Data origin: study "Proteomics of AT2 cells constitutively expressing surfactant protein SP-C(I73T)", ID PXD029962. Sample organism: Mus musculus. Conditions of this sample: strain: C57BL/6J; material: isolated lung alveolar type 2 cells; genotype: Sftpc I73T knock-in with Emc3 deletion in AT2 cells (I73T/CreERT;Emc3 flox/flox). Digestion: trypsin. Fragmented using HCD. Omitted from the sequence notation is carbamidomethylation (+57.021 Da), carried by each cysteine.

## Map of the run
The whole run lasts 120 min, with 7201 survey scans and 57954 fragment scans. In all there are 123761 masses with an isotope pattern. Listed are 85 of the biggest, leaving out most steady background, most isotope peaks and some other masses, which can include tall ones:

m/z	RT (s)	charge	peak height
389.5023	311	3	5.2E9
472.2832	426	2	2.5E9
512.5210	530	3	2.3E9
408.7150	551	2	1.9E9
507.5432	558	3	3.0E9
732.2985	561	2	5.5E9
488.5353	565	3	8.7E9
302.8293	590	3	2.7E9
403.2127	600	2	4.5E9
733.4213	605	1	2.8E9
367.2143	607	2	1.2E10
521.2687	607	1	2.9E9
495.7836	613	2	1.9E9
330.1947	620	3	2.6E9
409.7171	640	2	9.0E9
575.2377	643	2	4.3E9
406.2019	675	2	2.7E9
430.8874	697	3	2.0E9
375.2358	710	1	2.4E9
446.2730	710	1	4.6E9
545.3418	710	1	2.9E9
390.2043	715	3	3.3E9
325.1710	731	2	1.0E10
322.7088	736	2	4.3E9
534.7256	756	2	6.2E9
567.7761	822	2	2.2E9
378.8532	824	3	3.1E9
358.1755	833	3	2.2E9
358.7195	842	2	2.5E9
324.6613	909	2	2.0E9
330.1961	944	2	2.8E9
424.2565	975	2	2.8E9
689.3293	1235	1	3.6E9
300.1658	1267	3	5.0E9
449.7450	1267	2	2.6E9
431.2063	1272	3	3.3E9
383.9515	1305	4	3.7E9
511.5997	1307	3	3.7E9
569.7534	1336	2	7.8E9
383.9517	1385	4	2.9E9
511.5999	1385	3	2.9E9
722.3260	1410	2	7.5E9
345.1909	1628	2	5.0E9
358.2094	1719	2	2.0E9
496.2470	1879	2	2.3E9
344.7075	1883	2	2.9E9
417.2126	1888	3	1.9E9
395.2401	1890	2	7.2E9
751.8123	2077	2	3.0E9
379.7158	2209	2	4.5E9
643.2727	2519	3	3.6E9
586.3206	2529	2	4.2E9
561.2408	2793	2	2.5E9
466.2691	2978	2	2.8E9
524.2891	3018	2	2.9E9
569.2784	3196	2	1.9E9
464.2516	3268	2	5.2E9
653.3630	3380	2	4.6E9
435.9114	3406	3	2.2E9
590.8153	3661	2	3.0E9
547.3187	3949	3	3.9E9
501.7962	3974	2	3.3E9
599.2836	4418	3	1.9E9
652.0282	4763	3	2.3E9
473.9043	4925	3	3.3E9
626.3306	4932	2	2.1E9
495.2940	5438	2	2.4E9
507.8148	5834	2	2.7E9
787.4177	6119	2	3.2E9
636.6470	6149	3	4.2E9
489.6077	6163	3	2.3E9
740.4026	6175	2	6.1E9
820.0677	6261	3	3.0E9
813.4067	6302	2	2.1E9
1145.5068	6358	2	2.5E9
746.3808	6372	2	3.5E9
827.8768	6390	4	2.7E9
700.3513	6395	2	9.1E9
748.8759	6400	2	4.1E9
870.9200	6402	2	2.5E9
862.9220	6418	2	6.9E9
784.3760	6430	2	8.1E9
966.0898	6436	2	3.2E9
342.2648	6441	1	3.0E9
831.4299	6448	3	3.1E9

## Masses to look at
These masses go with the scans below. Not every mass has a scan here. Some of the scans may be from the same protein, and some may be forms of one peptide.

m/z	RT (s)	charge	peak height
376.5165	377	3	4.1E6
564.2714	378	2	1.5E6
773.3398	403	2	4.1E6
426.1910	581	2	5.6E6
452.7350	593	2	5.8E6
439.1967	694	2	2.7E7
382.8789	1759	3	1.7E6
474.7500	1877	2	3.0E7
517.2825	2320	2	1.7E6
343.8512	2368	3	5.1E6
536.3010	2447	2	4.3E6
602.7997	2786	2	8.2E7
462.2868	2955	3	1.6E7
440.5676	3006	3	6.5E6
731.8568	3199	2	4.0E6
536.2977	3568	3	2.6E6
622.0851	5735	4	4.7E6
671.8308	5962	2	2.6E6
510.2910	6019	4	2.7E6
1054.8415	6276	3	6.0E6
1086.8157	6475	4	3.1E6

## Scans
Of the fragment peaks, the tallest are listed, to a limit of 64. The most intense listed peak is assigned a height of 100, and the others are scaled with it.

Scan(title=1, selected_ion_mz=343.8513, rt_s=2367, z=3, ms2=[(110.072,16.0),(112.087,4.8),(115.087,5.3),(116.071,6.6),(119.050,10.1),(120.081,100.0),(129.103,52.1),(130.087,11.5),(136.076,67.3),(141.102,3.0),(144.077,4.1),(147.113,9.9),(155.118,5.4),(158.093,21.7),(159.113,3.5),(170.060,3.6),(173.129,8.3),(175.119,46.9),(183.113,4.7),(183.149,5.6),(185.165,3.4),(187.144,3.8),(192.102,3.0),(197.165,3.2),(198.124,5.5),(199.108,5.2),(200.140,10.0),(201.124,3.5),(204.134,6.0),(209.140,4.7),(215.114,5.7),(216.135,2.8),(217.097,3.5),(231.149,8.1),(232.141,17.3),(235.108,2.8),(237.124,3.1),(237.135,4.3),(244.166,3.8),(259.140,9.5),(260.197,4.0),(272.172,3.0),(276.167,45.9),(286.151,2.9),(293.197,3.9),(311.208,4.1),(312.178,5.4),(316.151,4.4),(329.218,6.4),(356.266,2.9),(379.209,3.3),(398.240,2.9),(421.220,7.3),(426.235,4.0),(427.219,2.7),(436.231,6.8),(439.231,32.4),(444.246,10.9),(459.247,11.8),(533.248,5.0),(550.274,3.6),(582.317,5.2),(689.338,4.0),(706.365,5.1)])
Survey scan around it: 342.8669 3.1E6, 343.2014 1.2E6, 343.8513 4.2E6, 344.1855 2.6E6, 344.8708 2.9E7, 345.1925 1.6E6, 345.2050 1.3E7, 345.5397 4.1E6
Assignments: {"112.09": "R-NH3 immonium", "120.08": "F immonium", "136.08": "Y immonium", "158.09": "y1-NH3", "173.13": "internal SL-CO", "175.12": "y1", "183.11": "internal SL-H2O", "198.12": "b2-H2O", "199.11": "b2-NH3", "201.12": "internal SL", "216.14": "b2", "259.14": "y2-NH3", "276.17": "y2", "311.21": "b3-H2O", "316.15": "internal SLD", "329.22": "b3", "421.22": "y3-H2O", "426.24": "b4-H2O", "427.22": "b4-NH3", "439.23": "y3", "444.25": "b4"}
Top candidate: KSLDFYTR [near certain]
From: Lactoylglutathione lyase (Glo1, Q9CPU0)

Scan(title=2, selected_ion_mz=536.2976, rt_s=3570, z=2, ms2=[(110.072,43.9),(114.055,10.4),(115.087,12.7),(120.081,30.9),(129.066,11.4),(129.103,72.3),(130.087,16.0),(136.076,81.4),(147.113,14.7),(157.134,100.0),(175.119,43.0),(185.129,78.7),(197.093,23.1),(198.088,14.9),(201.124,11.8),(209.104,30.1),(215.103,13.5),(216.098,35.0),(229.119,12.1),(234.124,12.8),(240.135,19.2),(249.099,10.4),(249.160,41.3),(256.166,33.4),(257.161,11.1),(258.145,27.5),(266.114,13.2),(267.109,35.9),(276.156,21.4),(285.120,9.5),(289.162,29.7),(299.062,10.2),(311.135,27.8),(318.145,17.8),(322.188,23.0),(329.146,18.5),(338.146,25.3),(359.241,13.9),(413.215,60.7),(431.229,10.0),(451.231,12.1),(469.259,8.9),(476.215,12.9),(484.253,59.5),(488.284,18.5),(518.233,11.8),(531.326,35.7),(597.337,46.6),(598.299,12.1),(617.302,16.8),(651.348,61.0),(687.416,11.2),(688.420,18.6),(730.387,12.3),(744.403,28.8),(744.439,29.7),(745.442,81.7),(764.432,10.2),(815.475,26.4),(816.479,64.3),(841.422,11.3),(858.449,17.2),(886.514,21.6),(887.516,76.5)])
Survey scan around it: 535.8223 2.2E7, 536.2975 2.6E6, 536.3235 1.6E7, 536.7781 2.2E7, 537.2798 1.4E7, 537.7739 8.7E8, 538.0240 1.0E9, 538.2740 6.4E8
Assignments: {"175.12": "y1", "201.12": "a2", "229.12": "b2", "289.16": "y3", "518.23": "y5", "617.30": "y6", "730.39": "y7"}
Top candidate: IDILVNN(deam)GGR [likely]
From: Dehydrogenase/reductase SDR family member 7 (Dhrs7, Q9CXR1), if the peptide is right

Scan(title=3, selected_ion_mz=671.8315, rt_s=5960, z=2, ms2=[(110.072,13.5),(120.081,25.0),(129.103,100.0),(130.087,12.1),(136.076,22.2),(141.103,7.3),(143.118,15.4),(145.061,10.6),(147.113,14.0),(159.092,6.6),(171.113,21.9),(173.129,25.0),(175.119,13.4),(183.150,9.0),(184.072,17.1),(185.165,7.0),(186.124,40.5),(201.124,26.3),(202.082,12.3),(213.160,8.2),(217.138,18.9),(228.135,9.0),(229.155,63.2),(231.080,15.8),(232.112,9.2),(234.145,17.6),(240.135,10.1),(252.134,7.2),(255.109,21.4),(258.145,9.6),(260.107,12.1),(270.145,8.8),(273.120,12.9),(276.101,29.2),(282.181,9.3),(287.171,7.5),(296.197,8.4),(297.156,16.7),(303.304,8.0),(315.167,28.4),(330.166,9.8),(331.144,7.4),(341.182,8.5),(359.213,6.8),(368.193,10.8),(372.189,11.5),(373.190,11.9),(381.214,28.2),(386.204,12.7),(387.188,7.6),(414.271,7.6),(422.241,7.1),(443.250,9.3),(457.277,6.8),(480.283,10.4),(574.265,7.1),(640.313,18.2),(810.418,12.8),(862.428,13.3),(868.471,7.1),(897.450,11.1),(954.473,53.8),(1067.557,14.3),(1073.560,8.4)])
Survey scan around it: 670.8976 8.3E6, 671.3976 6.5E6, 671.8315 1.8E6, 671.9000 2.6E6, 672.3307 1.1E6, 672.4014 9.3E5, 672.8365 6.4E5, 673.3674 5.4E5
Assignments: {"120.08": "F immonium", "129.10": "y1-H2O", "130.09": "y1-NH3", "145.06": "b2", "147.11": "y1", "184.07": "internal GSG-H2O", "202.08": "internal GSG", "234.15": "y2", "240.14": "internal IGS-H2O", "258.15": "internal IGS", "276.10": "b3", "331.14": "internal GLC", "368.19": "y6-H2O^2", "373.19": "internal LCV", "381.21": "y3", "480.28": "y4", "640.31": "y5", "810.42": "y7", "897.45": "y8", "954.47": "y9", "1067.56": "y10"}
Top candidate: SGMIGSGLCVFSK [near certain]
From: Sphingomyelin phosphodiesterase 2 (Smpd2, O70572)
Likely interfering peptide: LGGSAVISLEGKPL [z=2] - b2 171.11, b3 228.14, y2 229.16, b4 315.17, b5 386.20, y4 414.27

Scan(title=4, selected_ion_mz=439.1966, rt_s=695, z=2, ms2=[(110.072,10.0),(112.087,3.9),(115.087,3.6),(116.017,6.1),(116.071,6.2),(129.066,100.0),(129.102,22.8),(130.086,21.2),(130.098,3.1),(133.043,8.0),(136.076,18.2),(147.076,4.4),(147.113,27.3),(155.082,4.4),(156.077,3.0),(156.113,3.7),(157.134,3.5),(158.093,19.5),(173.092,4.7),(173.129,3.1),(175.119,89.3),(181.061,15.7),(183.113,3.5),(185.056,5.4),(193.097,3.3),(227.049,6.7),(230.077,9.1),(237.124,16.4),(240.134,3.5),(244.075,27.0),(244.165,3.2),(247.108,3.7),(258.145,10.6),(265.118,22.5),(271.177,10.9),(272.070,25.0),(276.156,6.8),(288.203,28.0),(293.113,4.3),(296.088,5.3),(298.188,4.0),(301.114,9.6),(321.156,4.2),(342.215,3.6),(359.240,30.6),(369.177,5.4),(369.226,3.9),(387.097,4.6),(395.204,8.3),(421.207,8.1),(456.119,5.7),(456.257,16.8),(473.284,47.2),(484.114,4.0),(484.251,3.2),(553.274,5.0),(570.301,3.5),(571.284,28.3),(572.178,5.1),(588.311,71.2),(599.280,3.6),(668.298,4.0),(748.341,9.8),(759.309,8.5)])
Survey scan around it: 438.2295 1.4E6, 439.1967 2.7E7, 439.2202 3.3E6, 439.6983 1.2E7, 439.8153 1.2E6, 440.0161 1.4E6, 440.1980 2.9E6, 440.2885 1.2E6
Assignments: {"112.09": "R-NH3 immonium", "133.04": "C(cam) immonium", "158.09": "y1-NH3", "175.12": "y1", "230.08": "internal DN", "271.18": "y2-NH3", "272.07": "b2-H2O", "288.20": "y2", "301.11": "internal DNA", "342.22": "y3-NH3", "359.24": "y3", "387.10": "b3-H2O", "456.26": "y4-NH3", "473.28": "y4", "570.30": "y5-H2O", "571.28": "y5-NH3", "572.18": "b5-H2O", "588.31": "y5", "748.34": "y6"}
Top candidate: ECDNALR [near certain]
From: Talin-1 (Tln1, P26039) (or a close relative)

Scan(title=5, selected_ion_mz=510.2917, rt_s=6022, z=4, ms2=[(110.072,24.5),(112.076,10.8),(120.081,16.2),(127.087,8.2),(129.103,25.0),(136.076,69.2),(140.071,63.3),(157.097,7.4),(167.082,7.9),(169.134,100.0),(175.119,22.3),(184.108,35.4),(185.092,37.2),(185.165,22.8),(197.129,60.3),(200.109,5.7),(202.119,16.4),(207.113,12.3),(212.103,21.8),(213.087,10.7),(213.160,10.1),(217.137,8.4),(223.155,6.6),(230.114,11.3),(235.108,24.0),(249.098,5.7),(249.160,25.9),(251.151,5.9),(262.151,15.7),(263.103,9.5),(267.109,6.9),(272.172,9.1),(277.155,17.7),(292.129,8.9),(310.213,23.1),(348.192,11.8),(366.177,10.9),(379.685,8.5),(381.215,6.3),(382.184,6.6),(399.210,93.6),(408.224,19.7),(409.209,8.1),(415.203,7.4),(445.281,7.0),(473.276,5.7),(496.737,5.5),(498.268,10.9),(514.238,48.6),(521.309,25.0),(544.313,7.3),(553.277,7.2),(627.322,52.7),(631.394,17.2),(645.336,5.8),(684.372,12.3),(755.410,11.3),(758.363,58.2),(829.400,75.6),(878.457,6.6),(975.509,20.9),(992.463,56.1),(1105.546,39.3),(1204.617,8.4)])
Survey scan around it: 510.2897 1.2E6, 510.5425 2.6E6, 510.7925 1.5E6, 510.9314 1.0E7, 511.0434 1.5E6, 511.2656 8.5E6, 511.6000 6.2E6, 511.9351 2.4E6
Assignments: {"110.07": "H immonium", "120.08": "F immonium", "175.12": "y1", "185.17": "a2", "213.16": "b2", "631.39": "y5", "878.46": "y7", "975.51": "y8"}
Top candidate: IVVEHIIMKPSCPLFVR [very likely]
From: Transmembrane protein 33 (Tmem33, Q9CR67)
Likely interfering peptide: QTPVLYAMLDHSR [z=3] - b2 230.11, y2 262.15, y3 399.21, y4 514.24, y5 627.32, y6 758.36, y7 829.40, y8 992.46, y9 1105.55, y10 1204.62

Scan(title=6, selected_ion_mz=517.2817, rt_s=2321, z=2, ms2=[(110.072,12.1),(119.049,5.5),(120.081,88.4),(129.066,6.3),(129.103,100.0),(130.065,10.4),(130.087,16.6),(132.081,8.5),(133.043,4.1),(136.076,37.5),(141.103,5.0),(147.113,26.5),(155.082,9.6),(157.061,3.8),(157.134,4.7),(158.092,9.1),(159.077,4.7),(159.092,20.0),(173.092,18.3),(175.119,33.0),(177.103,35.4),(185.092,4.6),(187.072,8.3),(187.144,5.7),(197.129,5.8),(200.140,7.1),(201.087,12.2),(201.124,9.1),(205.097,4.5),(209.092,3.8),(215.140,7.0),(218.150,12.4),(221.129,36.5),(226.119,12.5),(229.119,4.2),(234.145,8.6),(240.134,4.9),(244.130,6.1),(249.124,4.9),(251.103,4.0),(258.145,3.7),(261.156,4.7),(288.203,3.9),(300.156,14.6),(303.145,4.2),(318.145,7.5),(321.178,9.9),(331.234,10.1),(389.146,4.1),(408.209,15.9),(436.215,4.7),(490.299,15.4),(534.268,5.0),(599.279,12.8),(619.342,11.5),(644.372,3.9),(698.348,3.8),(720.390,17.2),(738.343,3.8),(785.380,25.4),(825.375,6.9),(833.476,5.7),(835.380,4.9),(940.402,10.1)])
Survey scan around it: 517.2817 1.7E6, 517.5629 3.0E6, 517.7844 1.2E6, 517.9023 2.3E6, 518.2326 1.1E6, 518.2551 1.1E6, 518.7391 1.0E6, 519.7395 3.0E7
Assignments: {"158.09": "y1-NH3", "173.09": "a2", "175.12": "y1", "201.09": "b2", "288.20": "y2", "490.30": "y4", "619.34": "y5", "720.39": "y6", "833.48": "y7"}
Top candidate: EALTETTLR [near certain]
From: Protein phosphatase 1 regulatory subunit 12C (Ppp1r12c, Q3UMT1)
Likely interfering peptide: GFYDKDSSGWSSSK [z=3] - y1 147.11, b2 205.10, y2 234.15, y3 321.18, y4 408.21, y7 738.34, y8 825.38, y9 940.40

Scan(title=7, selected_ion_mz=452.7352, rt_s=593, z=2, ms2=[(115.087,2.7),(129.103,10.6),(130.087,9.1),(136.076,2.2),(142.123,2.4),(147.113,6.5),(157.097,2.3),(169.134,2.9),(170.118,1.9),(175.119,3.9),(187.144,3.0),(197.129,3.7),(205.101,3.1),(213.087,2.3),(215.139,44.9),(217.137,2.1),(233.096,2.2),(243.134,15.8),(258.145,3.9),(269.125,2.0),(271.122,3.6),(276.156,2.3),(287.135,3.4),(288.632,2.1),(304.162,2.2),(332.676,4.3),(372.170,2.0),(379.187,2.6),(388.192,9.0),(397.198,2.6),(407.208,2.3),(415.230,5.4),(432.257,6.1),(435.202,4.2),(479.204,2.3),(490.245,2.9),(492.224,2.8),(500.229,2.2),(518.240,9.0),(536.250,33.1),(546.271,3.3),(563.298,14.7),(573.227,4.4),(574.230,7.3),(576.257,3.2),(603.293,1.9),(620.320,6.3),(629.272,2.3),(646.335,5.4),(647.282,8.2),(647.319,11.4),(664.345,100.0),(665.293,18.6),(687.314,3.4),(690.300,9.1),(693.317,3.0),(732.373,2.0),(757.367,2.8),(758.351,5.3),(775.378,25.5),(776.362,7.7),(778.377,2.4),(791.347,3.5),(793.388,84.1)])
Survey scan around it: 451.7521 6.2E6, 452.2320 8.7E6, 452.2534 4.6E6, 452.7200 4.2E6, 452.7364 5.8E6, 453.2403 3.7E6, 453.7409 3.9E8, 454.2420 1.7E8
Assignments: {"129.10": "y1-H2O", "130.09": "y1-NH3", "147.11": "y1", "258.15": "b2", "276.16": "y2", "647.32": "y5", "758.35": "b6", "776.36": "y6"}
Top candidate: KELEEEK [very likely]
From: CD2-associated protein (Cd2ap, Q9JLQ0) (or a close relative)

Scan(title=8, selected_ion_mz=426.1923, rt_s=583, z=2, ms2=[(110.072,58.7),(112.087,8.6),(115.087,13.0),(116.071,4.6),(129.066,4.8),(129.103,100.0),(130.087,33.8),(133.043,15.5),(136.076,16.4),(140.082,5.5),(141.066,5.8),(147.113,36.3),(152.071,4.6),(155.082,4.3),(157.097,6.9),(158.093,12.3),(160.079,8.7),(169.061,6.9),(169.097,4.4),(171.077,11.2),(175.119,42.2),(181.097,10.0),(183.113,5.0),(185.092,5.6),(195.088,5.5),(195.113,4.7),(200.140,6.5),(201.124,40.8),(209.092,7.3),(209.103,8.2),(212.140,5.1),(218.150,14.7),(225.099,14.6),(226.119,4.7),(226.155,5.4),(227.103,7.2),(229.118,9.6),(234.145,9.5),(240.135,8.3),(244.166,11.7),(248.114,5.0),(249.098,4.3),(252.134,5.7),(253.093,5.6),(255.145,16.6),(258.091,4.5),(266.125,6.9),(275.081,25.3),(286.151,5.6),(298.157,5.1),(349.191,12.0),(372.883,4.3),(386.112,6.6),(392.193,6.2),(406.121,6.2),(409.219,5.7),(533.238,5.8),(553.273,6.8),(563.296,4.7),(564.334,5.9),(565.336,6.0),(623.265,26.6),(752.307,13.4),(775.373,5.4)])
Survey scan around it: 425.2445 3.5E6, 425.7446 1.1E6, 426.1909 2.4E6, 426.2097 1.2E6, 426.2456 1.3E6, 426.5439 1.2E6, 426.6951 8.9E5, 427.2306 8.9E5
Assignments: {"129.10": "y1-H2O", "130.09": "y1-NH3", "133.04": "C(cam) immonium", "147.11": "y1", "200.14": "y2-H2O", "201.12": "a2", "218.15": "y2", "229.12": "b2", "275.08": "internal GGC", "349.19": "y3", "406.12": "internal GGCM", "623.27": "y6", "752.31": "y7"}
Top candidate: VEGGCMAK [near certain]
From: Tetraspanin-11 (Tspan11, Q9D1D1)

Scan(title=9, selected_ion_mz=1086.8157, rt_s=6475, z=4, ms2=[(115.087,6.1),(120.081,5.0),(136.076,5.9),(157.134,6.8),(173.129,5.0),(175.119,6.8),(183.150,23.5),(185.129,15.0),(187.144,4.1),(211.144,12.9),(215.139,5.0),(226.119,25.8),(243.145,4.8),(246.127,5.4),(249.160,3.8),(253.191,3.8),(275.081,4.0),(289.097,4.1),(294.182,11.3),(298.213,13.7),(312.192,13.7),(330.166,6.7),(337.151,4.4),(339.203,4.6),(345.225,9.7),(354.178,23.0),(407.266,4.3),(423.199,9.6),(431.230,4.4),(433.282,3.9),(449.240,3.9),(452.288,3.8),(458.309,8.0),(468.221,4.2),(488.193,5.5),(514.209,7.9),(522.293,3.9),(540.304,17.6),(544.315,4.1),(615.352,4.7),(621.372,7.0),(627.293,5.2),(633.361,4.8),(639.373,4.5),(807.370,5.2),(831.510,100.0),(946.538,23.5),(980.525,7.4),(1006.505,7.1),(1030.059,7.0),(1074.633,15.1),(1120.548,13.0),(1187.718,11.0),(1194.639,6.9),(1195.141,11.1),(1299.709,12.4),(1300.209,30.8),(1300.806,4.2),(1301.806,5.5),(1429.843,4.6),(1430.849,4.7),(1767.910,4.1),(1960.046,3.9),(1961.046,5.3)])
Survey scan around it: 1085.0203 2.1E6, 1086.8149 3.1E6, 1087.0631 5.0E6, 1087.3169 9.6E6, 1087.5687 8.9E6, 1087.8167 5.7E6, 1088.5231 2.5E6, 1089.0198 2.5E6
Assignments: {"136.08": "Y immonium", "157.13": "a2", "175.12": "y1", "183.15": "internal LP-CO", "185.13": "b2", "187.14": "internal IT-CO", "211.14": "internal LP", "215.14": "internal IT", "226.12": "internal PQ", "275.08": "internal CGG", "289.10": "internal QC", "294.18": "internal PIT-H2O", "298.21": "b3", "312.19": "internal PIT", "330.17": "internal TLD", "345.23": "y3", "354.18": "internal PQQ", "449.24": "internal ALYT", "458.31": "y4", "468.22": "internal NPQQ", "514.21": "internal PQQC", "540.30": "internal PITLD", "544.32": "b5-H2O", "615.35": "b6-H2O", "621.37": "y5", "627.29": "internal PQQCL", "633.36": "b6", "639.37": "internal PITLDV", "831.51": "y7", "946.54": "y8", "980.53": "y17^2", "1006.51": "b10", "1030.06": "y18^2", "1074.63": "y9", "1120.55": "b11", "1187.72": "y10", "1194.64": "y21^2", "1195.14": "y21^2 isotope", "1299.71": "y23^2", "1300.21": "y23^2 isotope", "1300.81": "y11", "1301.81": "y11 isotope", "1429.84": "y12", "1430.85": "y12 isotope", "1767.91": "y32-NH3^2", "1960.05": "y17", "1961.05": "y17 isotope"}
Top candidate: LALYTACGGVNPQQCLPITLDVGTENEELLKDPLYIGLR [near certain]
From: NADP-dependent malic enzyme (Me1, P06801)

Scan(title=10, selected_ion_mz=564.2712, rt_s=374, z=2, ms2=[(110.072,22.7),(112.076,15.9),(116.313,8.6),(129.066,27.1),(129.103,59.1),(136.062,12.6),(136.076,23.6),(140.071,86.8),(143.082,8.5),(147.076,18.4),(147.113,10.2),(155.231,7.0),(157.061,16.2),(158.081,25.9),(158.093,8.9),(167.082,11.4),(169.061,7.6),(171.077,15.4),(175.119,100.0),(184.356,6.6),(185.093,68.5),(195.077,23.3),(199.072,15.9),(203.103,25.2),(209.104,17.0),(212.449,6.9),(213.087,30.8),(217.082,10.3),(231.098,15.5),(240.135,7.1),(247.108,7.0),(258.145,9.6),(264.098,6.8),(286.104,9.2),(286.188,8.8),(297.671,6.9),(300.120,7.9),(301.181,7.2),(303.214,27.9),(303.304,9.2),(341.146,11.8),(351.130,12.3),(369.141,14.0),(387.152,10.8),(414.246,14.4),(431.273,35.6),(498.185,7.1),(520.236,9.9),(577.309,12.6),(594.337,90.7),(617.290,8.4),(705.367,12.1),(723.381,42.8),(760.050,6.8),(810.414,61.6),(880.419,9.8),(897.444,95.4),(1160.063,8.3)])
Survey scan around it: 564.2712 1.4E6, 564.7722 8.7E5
Assignments: {"136.08": "Y immonium", "158.09": "y1-NH3", "175.12": "y1", "199.07": "internal SE-H2O", "203.10": "a2", "213.09": "b2-H2O", "217.08": "internal SE", "231.10": "b2", "286.19": "y2-NH3", "297.67": "y4^2", "300.12": "b3-H2O", "303.21": "y2", "387.15": "b4-H2O", "414.25": "y3-NH3", "431.27": "y3", "577.31": "y4-NH3", "594.34": "y4", "705.37": "y5-H2O", "723.38": "y5", "810.41": "y6", "880.42": "y7-NH3", "897.44": "y7"}
Top candidate: ETSSEYQKR [near certain]
From: Histamine N-methyltransferase (Hnmt, Q91VF2)

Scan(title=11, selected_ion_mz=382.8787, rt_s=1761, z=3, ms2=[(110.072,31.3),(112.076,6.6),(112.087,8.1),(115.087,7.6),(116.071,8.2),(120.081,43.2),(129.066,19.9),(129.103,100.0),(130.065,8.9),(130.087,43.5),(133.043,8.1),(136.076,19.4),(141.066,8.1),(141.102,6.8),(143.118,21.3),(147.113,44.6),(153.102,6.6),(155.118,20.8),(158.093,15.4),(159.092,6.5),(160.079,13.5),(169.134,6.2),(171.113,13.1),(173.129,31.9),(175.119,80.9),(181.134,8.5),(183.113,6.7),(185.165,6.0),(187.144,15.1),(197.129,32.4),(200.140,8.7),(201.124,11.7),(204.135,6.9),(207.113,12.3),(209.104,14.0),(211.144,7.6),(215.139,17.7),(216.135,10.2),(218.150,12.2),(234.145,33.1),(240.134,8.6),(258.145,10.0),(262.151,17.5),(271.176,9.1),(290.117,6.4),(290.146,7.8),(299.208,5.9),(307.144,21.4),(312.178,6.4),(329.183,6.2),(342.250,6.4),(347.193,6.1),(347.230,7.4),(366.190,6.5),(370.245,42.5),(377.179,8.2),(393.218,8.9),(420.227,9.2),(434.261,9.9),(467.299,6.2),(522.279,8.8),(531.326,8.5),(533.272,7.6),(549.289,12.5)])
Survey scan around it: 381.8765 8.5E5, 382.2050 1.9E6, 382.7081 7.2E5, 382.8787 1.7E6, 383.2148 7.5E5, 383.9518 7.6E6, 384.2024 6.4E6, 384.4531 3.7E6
Assignments: {"129.10": "y1-H2O", "130.09": "y1-NH3", "141.10": "b3-H2O^2", "147.11": "y1", "183.11": "b2-NH3", "200.14": "b2", "216.14": "y2-H2O", "234.15": "y2", "299.21": "b3", "342.25": "a4", "347.23": "y3", "370.25": "b4", "434.26": "y4", "467.30": "b5", "549.29": "y5"}
Top candidate: KAVAPMDSLSK [near certain]
From: Specifically androgen-regulated gene protein (Sarg, Q8BI29)

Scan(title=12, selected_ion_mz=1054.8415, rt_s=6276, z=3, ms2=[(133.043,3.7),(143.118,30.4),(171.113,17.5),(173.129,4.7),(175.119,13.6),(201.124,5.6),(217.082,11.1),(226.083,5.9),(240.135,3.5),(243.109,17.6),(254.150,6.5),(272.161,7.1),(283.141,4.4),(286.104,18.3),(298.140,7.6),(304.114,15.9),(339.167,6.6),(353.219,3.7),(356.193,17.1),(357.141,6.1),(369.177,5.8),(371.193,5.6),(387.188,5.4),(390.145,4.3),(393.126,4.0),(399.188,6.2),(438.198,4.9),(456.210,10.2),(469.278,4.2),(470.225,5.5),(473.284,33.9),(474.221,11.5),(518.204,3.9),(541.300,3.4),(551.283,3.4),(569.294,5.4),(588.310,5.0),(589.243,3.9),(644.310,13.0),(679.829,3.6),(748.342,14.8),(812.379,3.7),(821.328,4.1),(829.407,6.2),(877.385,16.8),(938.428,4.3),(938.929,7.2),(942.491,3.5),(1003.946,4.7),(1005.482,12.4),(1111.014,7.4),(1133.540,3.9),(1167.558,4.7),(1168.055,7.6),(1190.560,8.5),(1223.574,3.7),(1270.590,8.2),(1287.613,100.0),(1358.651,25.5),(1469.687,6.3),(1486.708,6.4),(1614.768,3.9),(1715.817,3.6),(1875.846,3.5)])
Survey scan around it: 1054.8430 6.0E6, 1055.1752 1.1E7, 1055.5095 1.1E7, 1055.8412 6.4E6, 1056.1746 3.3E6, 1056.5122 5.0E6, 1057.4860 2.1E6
Against scan 4, this peptide measures about 2285.12 Da heavier. Shared peaks include that scan's y1, y4, y5 and y6.
Assignments: {"133.04": "C(cam) immonium", "143.12": "a2", "171.11": "b2", "173.13": "internal VT-CO", "175.12": "y1", "201.12": "internal VT", "217.08": "internal TD", "243.11": "internal NQ", "254.15": "b3-H2O", "272.16": "b3", "283.14": "internal PGQ", "286.10": "internal TDS-H2O", "304.11": "internal TDS", "356.19": "internal INQ", "369.18": "b4-H2O", "387.19": "b4", "390.15": "internal CTQ", "393.13": "internal TMC", "456.21": "b5-H2O", "469.28": "internal INQL", "473.28": "y4", "474.22": "b5", "518.20": "internal CTQQ", "569.29": "b6-H2O", "588.31": "y5", "644.31": "y11^2", "679.83": "y12^2", "748.34": "y6", "812.38": "b8-NH3", "829.41": "b8", "877.39": "y7", "938.43": "y16^2", "938.93": "y16^2 isotope", "942.49": "b9", "1003.95": "y17^2", "1005.48": "y8", "1111.01": "y19^2", "1133.54": "y9", "1167.56": "y20^2", "1168.06": "y20^2 isotope", "1190.56": "y10", "1270.59": "y11-NH3", "1287.61": "y11", "1358.65": "y12", "1469.69": "y13-NH3", "1486.71": "y13", "1614.77": "y14", "1715.82": "y15", "1875.85": "y16"}
Top candidate: AVTDSINQLITMCTQQAPGQKECDNALR [near certain]
From: Talin-1 (Tln1, P26039)

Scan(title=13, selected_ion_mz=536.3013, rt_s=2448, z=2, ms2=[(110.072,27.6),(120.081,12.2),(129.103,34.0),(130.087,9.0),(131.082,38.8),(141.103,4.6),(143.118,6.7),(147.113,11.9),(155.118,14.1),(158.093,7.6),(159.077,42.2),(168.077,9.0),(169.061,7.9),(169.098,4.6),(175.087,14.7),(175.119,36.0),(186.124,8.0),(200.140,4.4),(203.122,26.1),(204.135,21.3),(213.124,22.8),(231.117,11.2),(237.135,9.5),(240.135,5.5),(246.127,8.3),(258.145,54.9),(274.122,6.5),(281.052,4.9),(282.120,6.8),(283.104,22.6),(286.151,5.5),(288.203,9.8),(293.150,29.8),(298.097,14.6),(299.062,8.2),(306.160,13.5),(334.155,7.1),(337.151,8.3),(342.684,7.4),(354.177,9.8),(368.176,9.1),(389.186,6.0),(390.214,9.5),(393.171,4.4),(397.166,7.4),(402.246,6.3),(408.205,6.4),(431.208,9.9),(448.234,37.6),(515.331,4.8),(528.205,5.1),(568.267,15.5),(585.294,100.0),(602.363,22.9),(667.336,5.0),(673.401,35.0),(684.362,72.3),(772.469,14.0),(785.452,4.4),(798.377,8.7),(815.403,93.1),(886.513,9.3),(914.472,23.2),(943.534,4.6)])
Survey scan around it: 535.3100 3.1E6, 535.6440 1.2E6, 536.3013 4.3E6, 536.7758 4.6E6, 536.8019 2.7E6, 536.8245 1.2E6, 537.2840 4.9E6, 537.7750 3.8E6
Assignments: {"158.09": "a2", "168.08": "b2-H2O", "169.06": "b2-NH3", "175.12": "y1", "282.12": "b3-H2O", "283.10": "b3-NH3", "286.15": "y2-NH3", "402.25": "y3", "515.33": "y4", "602.36": "y5", "673.40": "y6", "772.47": "y7", "886.51": "y8", "943.53": "y9"}
Top candidate: QGNVASLVQR [near certain]
From: CD2-associated protein (Cd2ap, Q9JLQ0)

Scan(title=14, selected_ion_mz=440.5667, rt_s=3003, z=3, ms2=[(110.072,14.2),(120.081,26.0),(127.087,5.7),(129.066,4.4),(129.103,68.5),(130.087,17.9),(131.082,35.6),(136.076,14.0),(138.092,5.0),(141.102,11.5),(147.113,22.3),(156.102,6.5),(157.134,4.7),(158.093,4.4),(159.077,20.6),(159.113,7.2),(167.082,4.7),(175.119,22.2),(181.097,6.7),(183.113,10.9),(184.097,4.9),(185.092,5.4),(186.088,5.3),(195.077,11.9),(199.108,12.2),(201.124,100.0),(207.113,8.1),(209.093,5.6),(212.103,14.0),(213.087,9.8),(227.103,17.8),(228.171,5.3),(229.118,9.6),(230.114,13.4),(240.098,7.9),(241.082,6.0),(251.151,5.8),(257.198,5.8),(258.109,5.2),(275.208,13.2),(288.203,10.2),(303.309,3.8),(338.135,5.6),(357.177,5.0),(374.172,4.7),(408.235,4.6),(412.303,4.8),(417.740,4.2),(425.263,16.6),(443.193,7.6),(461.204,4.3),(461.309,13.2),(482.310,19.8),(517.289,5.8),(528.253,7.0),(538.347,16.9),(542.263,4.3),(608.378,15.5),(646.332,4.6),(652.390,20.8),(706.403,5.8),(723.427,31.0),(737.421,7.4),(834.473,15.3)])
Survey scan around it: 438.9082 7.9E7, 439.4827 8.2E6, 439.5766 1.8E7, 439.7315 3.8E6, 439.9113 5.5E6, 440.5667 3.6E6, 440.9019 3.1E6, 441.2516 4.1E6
Assignments: {"120.08": "F immonium", "129.10": "y1-H2O", "130.09": "y1-NH3", "147.11": "y1", "201.12": "a2", "229.12": "b2", "257.20": "y2-H2O", "275.21": "y2", "357.18": "b3", "374.17": "internal PEF", "417.74": "y7^2", "461.20": "internal PEFS", "461.31": "y4", "608.38": "y5", "737.42": "y6", "834.47": "y7"}
Top candidate: DLQEPEFSVKK [near certain]
From: Histamine N-methyltransferase (Hnmt, Q91VF2)

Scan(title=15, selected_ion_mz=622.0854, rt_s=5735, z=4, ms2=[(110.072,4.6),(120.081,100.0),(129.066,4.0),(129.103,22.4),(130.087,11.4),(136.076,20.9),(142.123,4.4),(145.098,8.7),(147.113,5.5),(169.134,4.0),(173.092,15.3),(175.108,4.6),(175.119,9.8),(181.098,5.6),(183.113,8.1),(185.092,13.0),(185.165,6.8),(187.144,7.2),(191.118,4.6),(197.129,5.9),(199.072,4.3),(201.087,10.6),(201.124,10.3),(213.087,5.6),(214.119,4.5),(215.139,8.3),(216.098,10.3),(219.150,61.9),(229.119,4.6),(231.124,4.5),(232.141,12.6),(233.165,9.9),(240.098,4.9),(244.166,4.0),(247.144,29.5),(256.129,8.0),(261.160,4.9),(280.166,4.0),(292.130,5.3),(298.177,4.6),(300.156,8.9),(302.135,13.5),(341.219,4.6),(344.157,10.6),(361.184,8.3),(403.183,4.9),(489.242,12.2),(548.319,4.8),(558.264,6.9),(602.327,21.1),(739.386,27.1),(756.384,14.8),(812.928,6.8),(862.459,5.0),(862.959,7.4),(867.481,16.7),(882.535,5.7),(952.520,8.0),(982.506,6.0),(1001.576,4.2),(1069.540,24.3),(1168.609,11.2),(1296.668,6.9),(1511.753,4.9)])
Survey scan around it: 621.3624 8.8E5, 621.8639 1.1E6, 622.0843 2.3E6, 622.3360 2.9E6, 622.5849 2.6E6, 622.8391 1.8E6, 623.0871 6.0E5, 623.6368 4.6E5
Assignments: {"110.07": "H immonium", "120.08": "F immonium", "145.10": "internal TA-CO", "173.09": "internal TA", "175.12": "y1", "181.10": "y3^2", "183.11": "internal IS-H2O", "187.14": "internal LT-CO", "197.13": "internal LT-H2O", "201.09": "internal AE", "201.12": "internal IS", "215.14": "internal LT", "216.10": "internal SQ", "219.15": "a2", "229.12": "internal EV", "232.14": "y2", "233.17": "internal FL-CO", "247.14": "b2", "261.16": "internal FL", "300.16": "internal AEV", "302.14": "internal TAE", "344.16": "y3-NH3", "361.18": "y3", "403.18": "internal TTAE", "489.24": "y4", "602.33": "y5", "739.39": "y6", "756.38": "y13^2", "812.93": "y14^2", "862.46": "y15^2", "862.96": "y15^2 isotope", "867.48": "y7", "982.51": "y8", "1069.54": "y9", "1168.61": "y10", "1296.67": "y11", "1511.75": "y13"}
Top candidate: VFLTTAEVISQQVSDKHLQEGR [near certain]
From: NADP-dependent malic enzyme (Me1, P06801)

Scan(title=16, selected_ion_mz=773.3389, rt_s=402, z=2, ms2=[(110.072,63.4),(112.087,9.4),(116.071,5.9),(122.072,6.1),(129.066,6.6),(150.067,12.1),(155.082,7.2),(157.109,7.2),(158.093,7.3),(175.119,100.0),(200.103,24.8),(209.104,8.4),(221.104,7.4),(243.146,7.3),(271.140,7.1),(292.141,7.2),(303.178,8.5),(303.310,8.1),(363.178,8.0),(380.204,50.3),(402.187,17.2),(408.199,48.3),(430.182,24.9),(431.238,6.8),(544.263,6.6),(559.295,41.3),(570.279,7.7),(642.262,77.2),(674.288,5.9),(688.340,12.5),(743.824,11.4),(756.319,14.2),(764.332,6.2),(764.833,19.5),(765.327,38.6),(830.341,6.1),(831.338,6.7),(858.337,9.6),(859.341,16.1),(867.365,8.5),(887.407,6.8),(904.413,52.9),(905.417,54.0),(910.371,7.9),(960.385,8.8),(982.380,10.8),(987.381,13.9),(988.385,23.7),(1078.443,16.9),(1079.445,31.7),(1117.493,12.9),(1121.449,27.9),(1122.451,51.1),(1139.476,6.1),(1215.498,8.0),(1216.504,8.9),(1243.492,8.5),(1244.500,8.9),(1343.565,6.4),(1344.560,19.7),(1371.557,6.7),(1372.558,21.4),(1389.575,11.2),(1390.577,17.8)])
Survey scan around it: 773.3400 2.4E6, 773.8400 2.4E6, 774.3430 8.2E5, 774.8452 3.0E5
Assignments: {"110.07": "H immonium", "112.09": "R-NH3 immonium", "129.07": "b2", "157.11": "y1-H2O", "158.09": "y1-NH3", "175.12": "y1", "200.10": "b3", "209.10": "internal AH", "243.15": "a4", "271.14": "b4", "303.18": "y2", "380.20": "a5", "408.20": "b5", "431.24": "y3", "559.30": "y4", "642.26": "b7", "688.34": "y5", "764.33": "precursor-H2O^2", "830.34": "a9", "858.34": "b9", "904.41": "y7", "905.42": "y7 isotope", "987.38": "b10", "1121.45": "y9-NH3", "1215.50": "a12", "1216.50": "a12 isotope", "1243.49": "b12", "1244.50": "b12 isotope", "1343.57": "a13", "1371.56": "b13"}
Top candidate: GAAAHPDSEEQQQR, carrying a sodium ion in place of a proton (+21.982 Da) at an undetermined site [very likely]
From: Talin-1 (Tln1, P26039)

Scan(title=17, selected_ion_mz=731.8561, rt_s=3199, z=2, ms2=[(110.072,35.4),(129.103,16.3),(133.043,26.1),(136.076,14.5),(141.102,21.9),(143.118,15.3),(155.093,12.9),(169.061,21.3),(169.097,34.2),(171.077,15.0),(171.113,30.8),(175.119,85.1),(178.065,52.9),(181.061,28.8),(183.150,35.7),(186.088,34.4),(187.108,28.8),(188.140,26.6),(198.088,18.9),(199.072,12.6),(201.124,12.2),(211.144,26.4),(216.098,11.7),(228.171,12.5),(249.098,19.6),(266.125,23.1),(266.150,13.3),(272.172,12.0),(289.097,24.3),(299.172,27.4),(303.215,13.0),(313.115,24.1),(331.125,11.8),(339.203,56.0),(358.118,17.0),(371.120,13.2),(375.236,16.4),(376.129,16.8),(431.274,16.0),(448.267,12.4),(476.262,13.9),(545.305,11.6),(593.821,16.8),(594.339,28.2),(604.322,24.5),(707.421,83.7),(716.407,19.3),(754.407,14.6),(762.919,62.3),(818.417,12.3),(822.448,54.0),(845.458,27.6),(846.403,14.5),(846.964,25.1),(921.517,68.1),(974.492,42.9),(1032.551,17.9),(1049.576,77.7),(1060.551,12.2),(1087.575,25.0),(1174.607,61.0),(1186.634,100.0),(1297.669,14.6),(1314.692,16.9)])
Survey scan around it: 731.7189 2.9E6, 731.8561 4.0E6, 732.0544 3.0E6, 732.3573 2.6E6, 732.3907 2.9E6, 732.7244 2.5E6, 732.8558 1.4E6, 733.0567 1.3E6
Assignments: {"133.04": "a1", "175.12": "y1", "289.10": "b2", "358.12": "b3-H2O", "375.24": "y3", "376.13": "b3", "716.41": "y6", "974.49": "y8", "1087.58": "y9", "1174.61": "y10"}
Top candidate: CQSLEENNLSLR [near certain]
From: Protein POF1B (Pof1b, Q8K4L4)

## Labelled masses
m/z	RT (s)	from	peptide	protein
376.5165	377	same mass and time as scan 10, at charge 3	ETSSEYQKR	Hnmt
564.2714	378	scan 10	ETSSEYQKR	Hnmt
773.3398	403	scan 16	GAAAHPDSEEQQQR plus a sodium ion in place of a proton (+21.982 Da), site not determined	Tln1
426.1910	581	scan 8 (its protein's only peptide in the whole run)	VEGGCMAK	Tspan11 (rests on one peptide)
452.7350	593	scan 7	KELEEEK	Cd2ap (or a close relative)
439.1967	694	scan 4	ECDNALR	Tln1 (or a close relative)
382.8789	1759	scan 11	KAVAPMDSLSK	Sarg
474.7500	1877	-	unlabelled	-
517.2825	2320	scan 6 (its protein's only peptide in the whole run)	EALTETTLR	Ppp1r12c (rests on one peptide)
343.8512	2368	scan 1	KSLDFYTR	Glo1
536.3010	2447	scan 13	QGNVASLVQR	Cd2ap
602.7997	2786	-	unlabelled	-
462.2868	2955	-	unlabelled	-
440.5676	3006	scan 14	DLQEPEFSVKK	Hnmt
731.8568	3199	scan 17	CQSLEENNLSLR	Pof1b
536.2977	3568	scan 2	IDILVNN(deam)GGR (uncertain)	Dhrs7, if the peptide is right
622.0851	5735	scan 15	VFLTTAEVISQQVSDKHLQEGR	Me1
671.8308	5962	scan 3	SGMIGSGLCVFSK	Smpd2
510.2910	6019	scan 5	IVVEHIIMKPSCPLFVR	Tmem33
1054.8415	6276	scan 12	AVTDSINQLITMCTQQAPGQKECDNALR	Tln1
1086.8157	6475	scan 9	LALYTACGGVNPQQCLPITLDVGTENEELLKDPLYIGLR	Me1

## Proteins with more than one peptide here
- Scans 4, 12 and 16: 3 peptides of Talin-1 (Tln1, P26039). These scans cover residues 876-889 and 1341-1368 of its 2541 residues. 1 of the peptides could also come from a close relative.
- Scans 7 and 13: 2 peptides of CD2-associated protein (Cd2ap, Q9JLQ0). These scans cover residues 75-84 and 611-617 of its 637 residues. 1 of the peptides could also come from a close relative.
- Scans 9 and 15: 2 peptides of NADP-dependent malic enzyme (Me1, P06801). These scans cover residues 174-212 and 477-498 of its 572 residues.
- Scans 10 and 14: 2 peptides of Histamine N-methyltransferase (Hnmt, Q91VF2). These scans cover residues 118-126 and 266-276 of its 295 residues.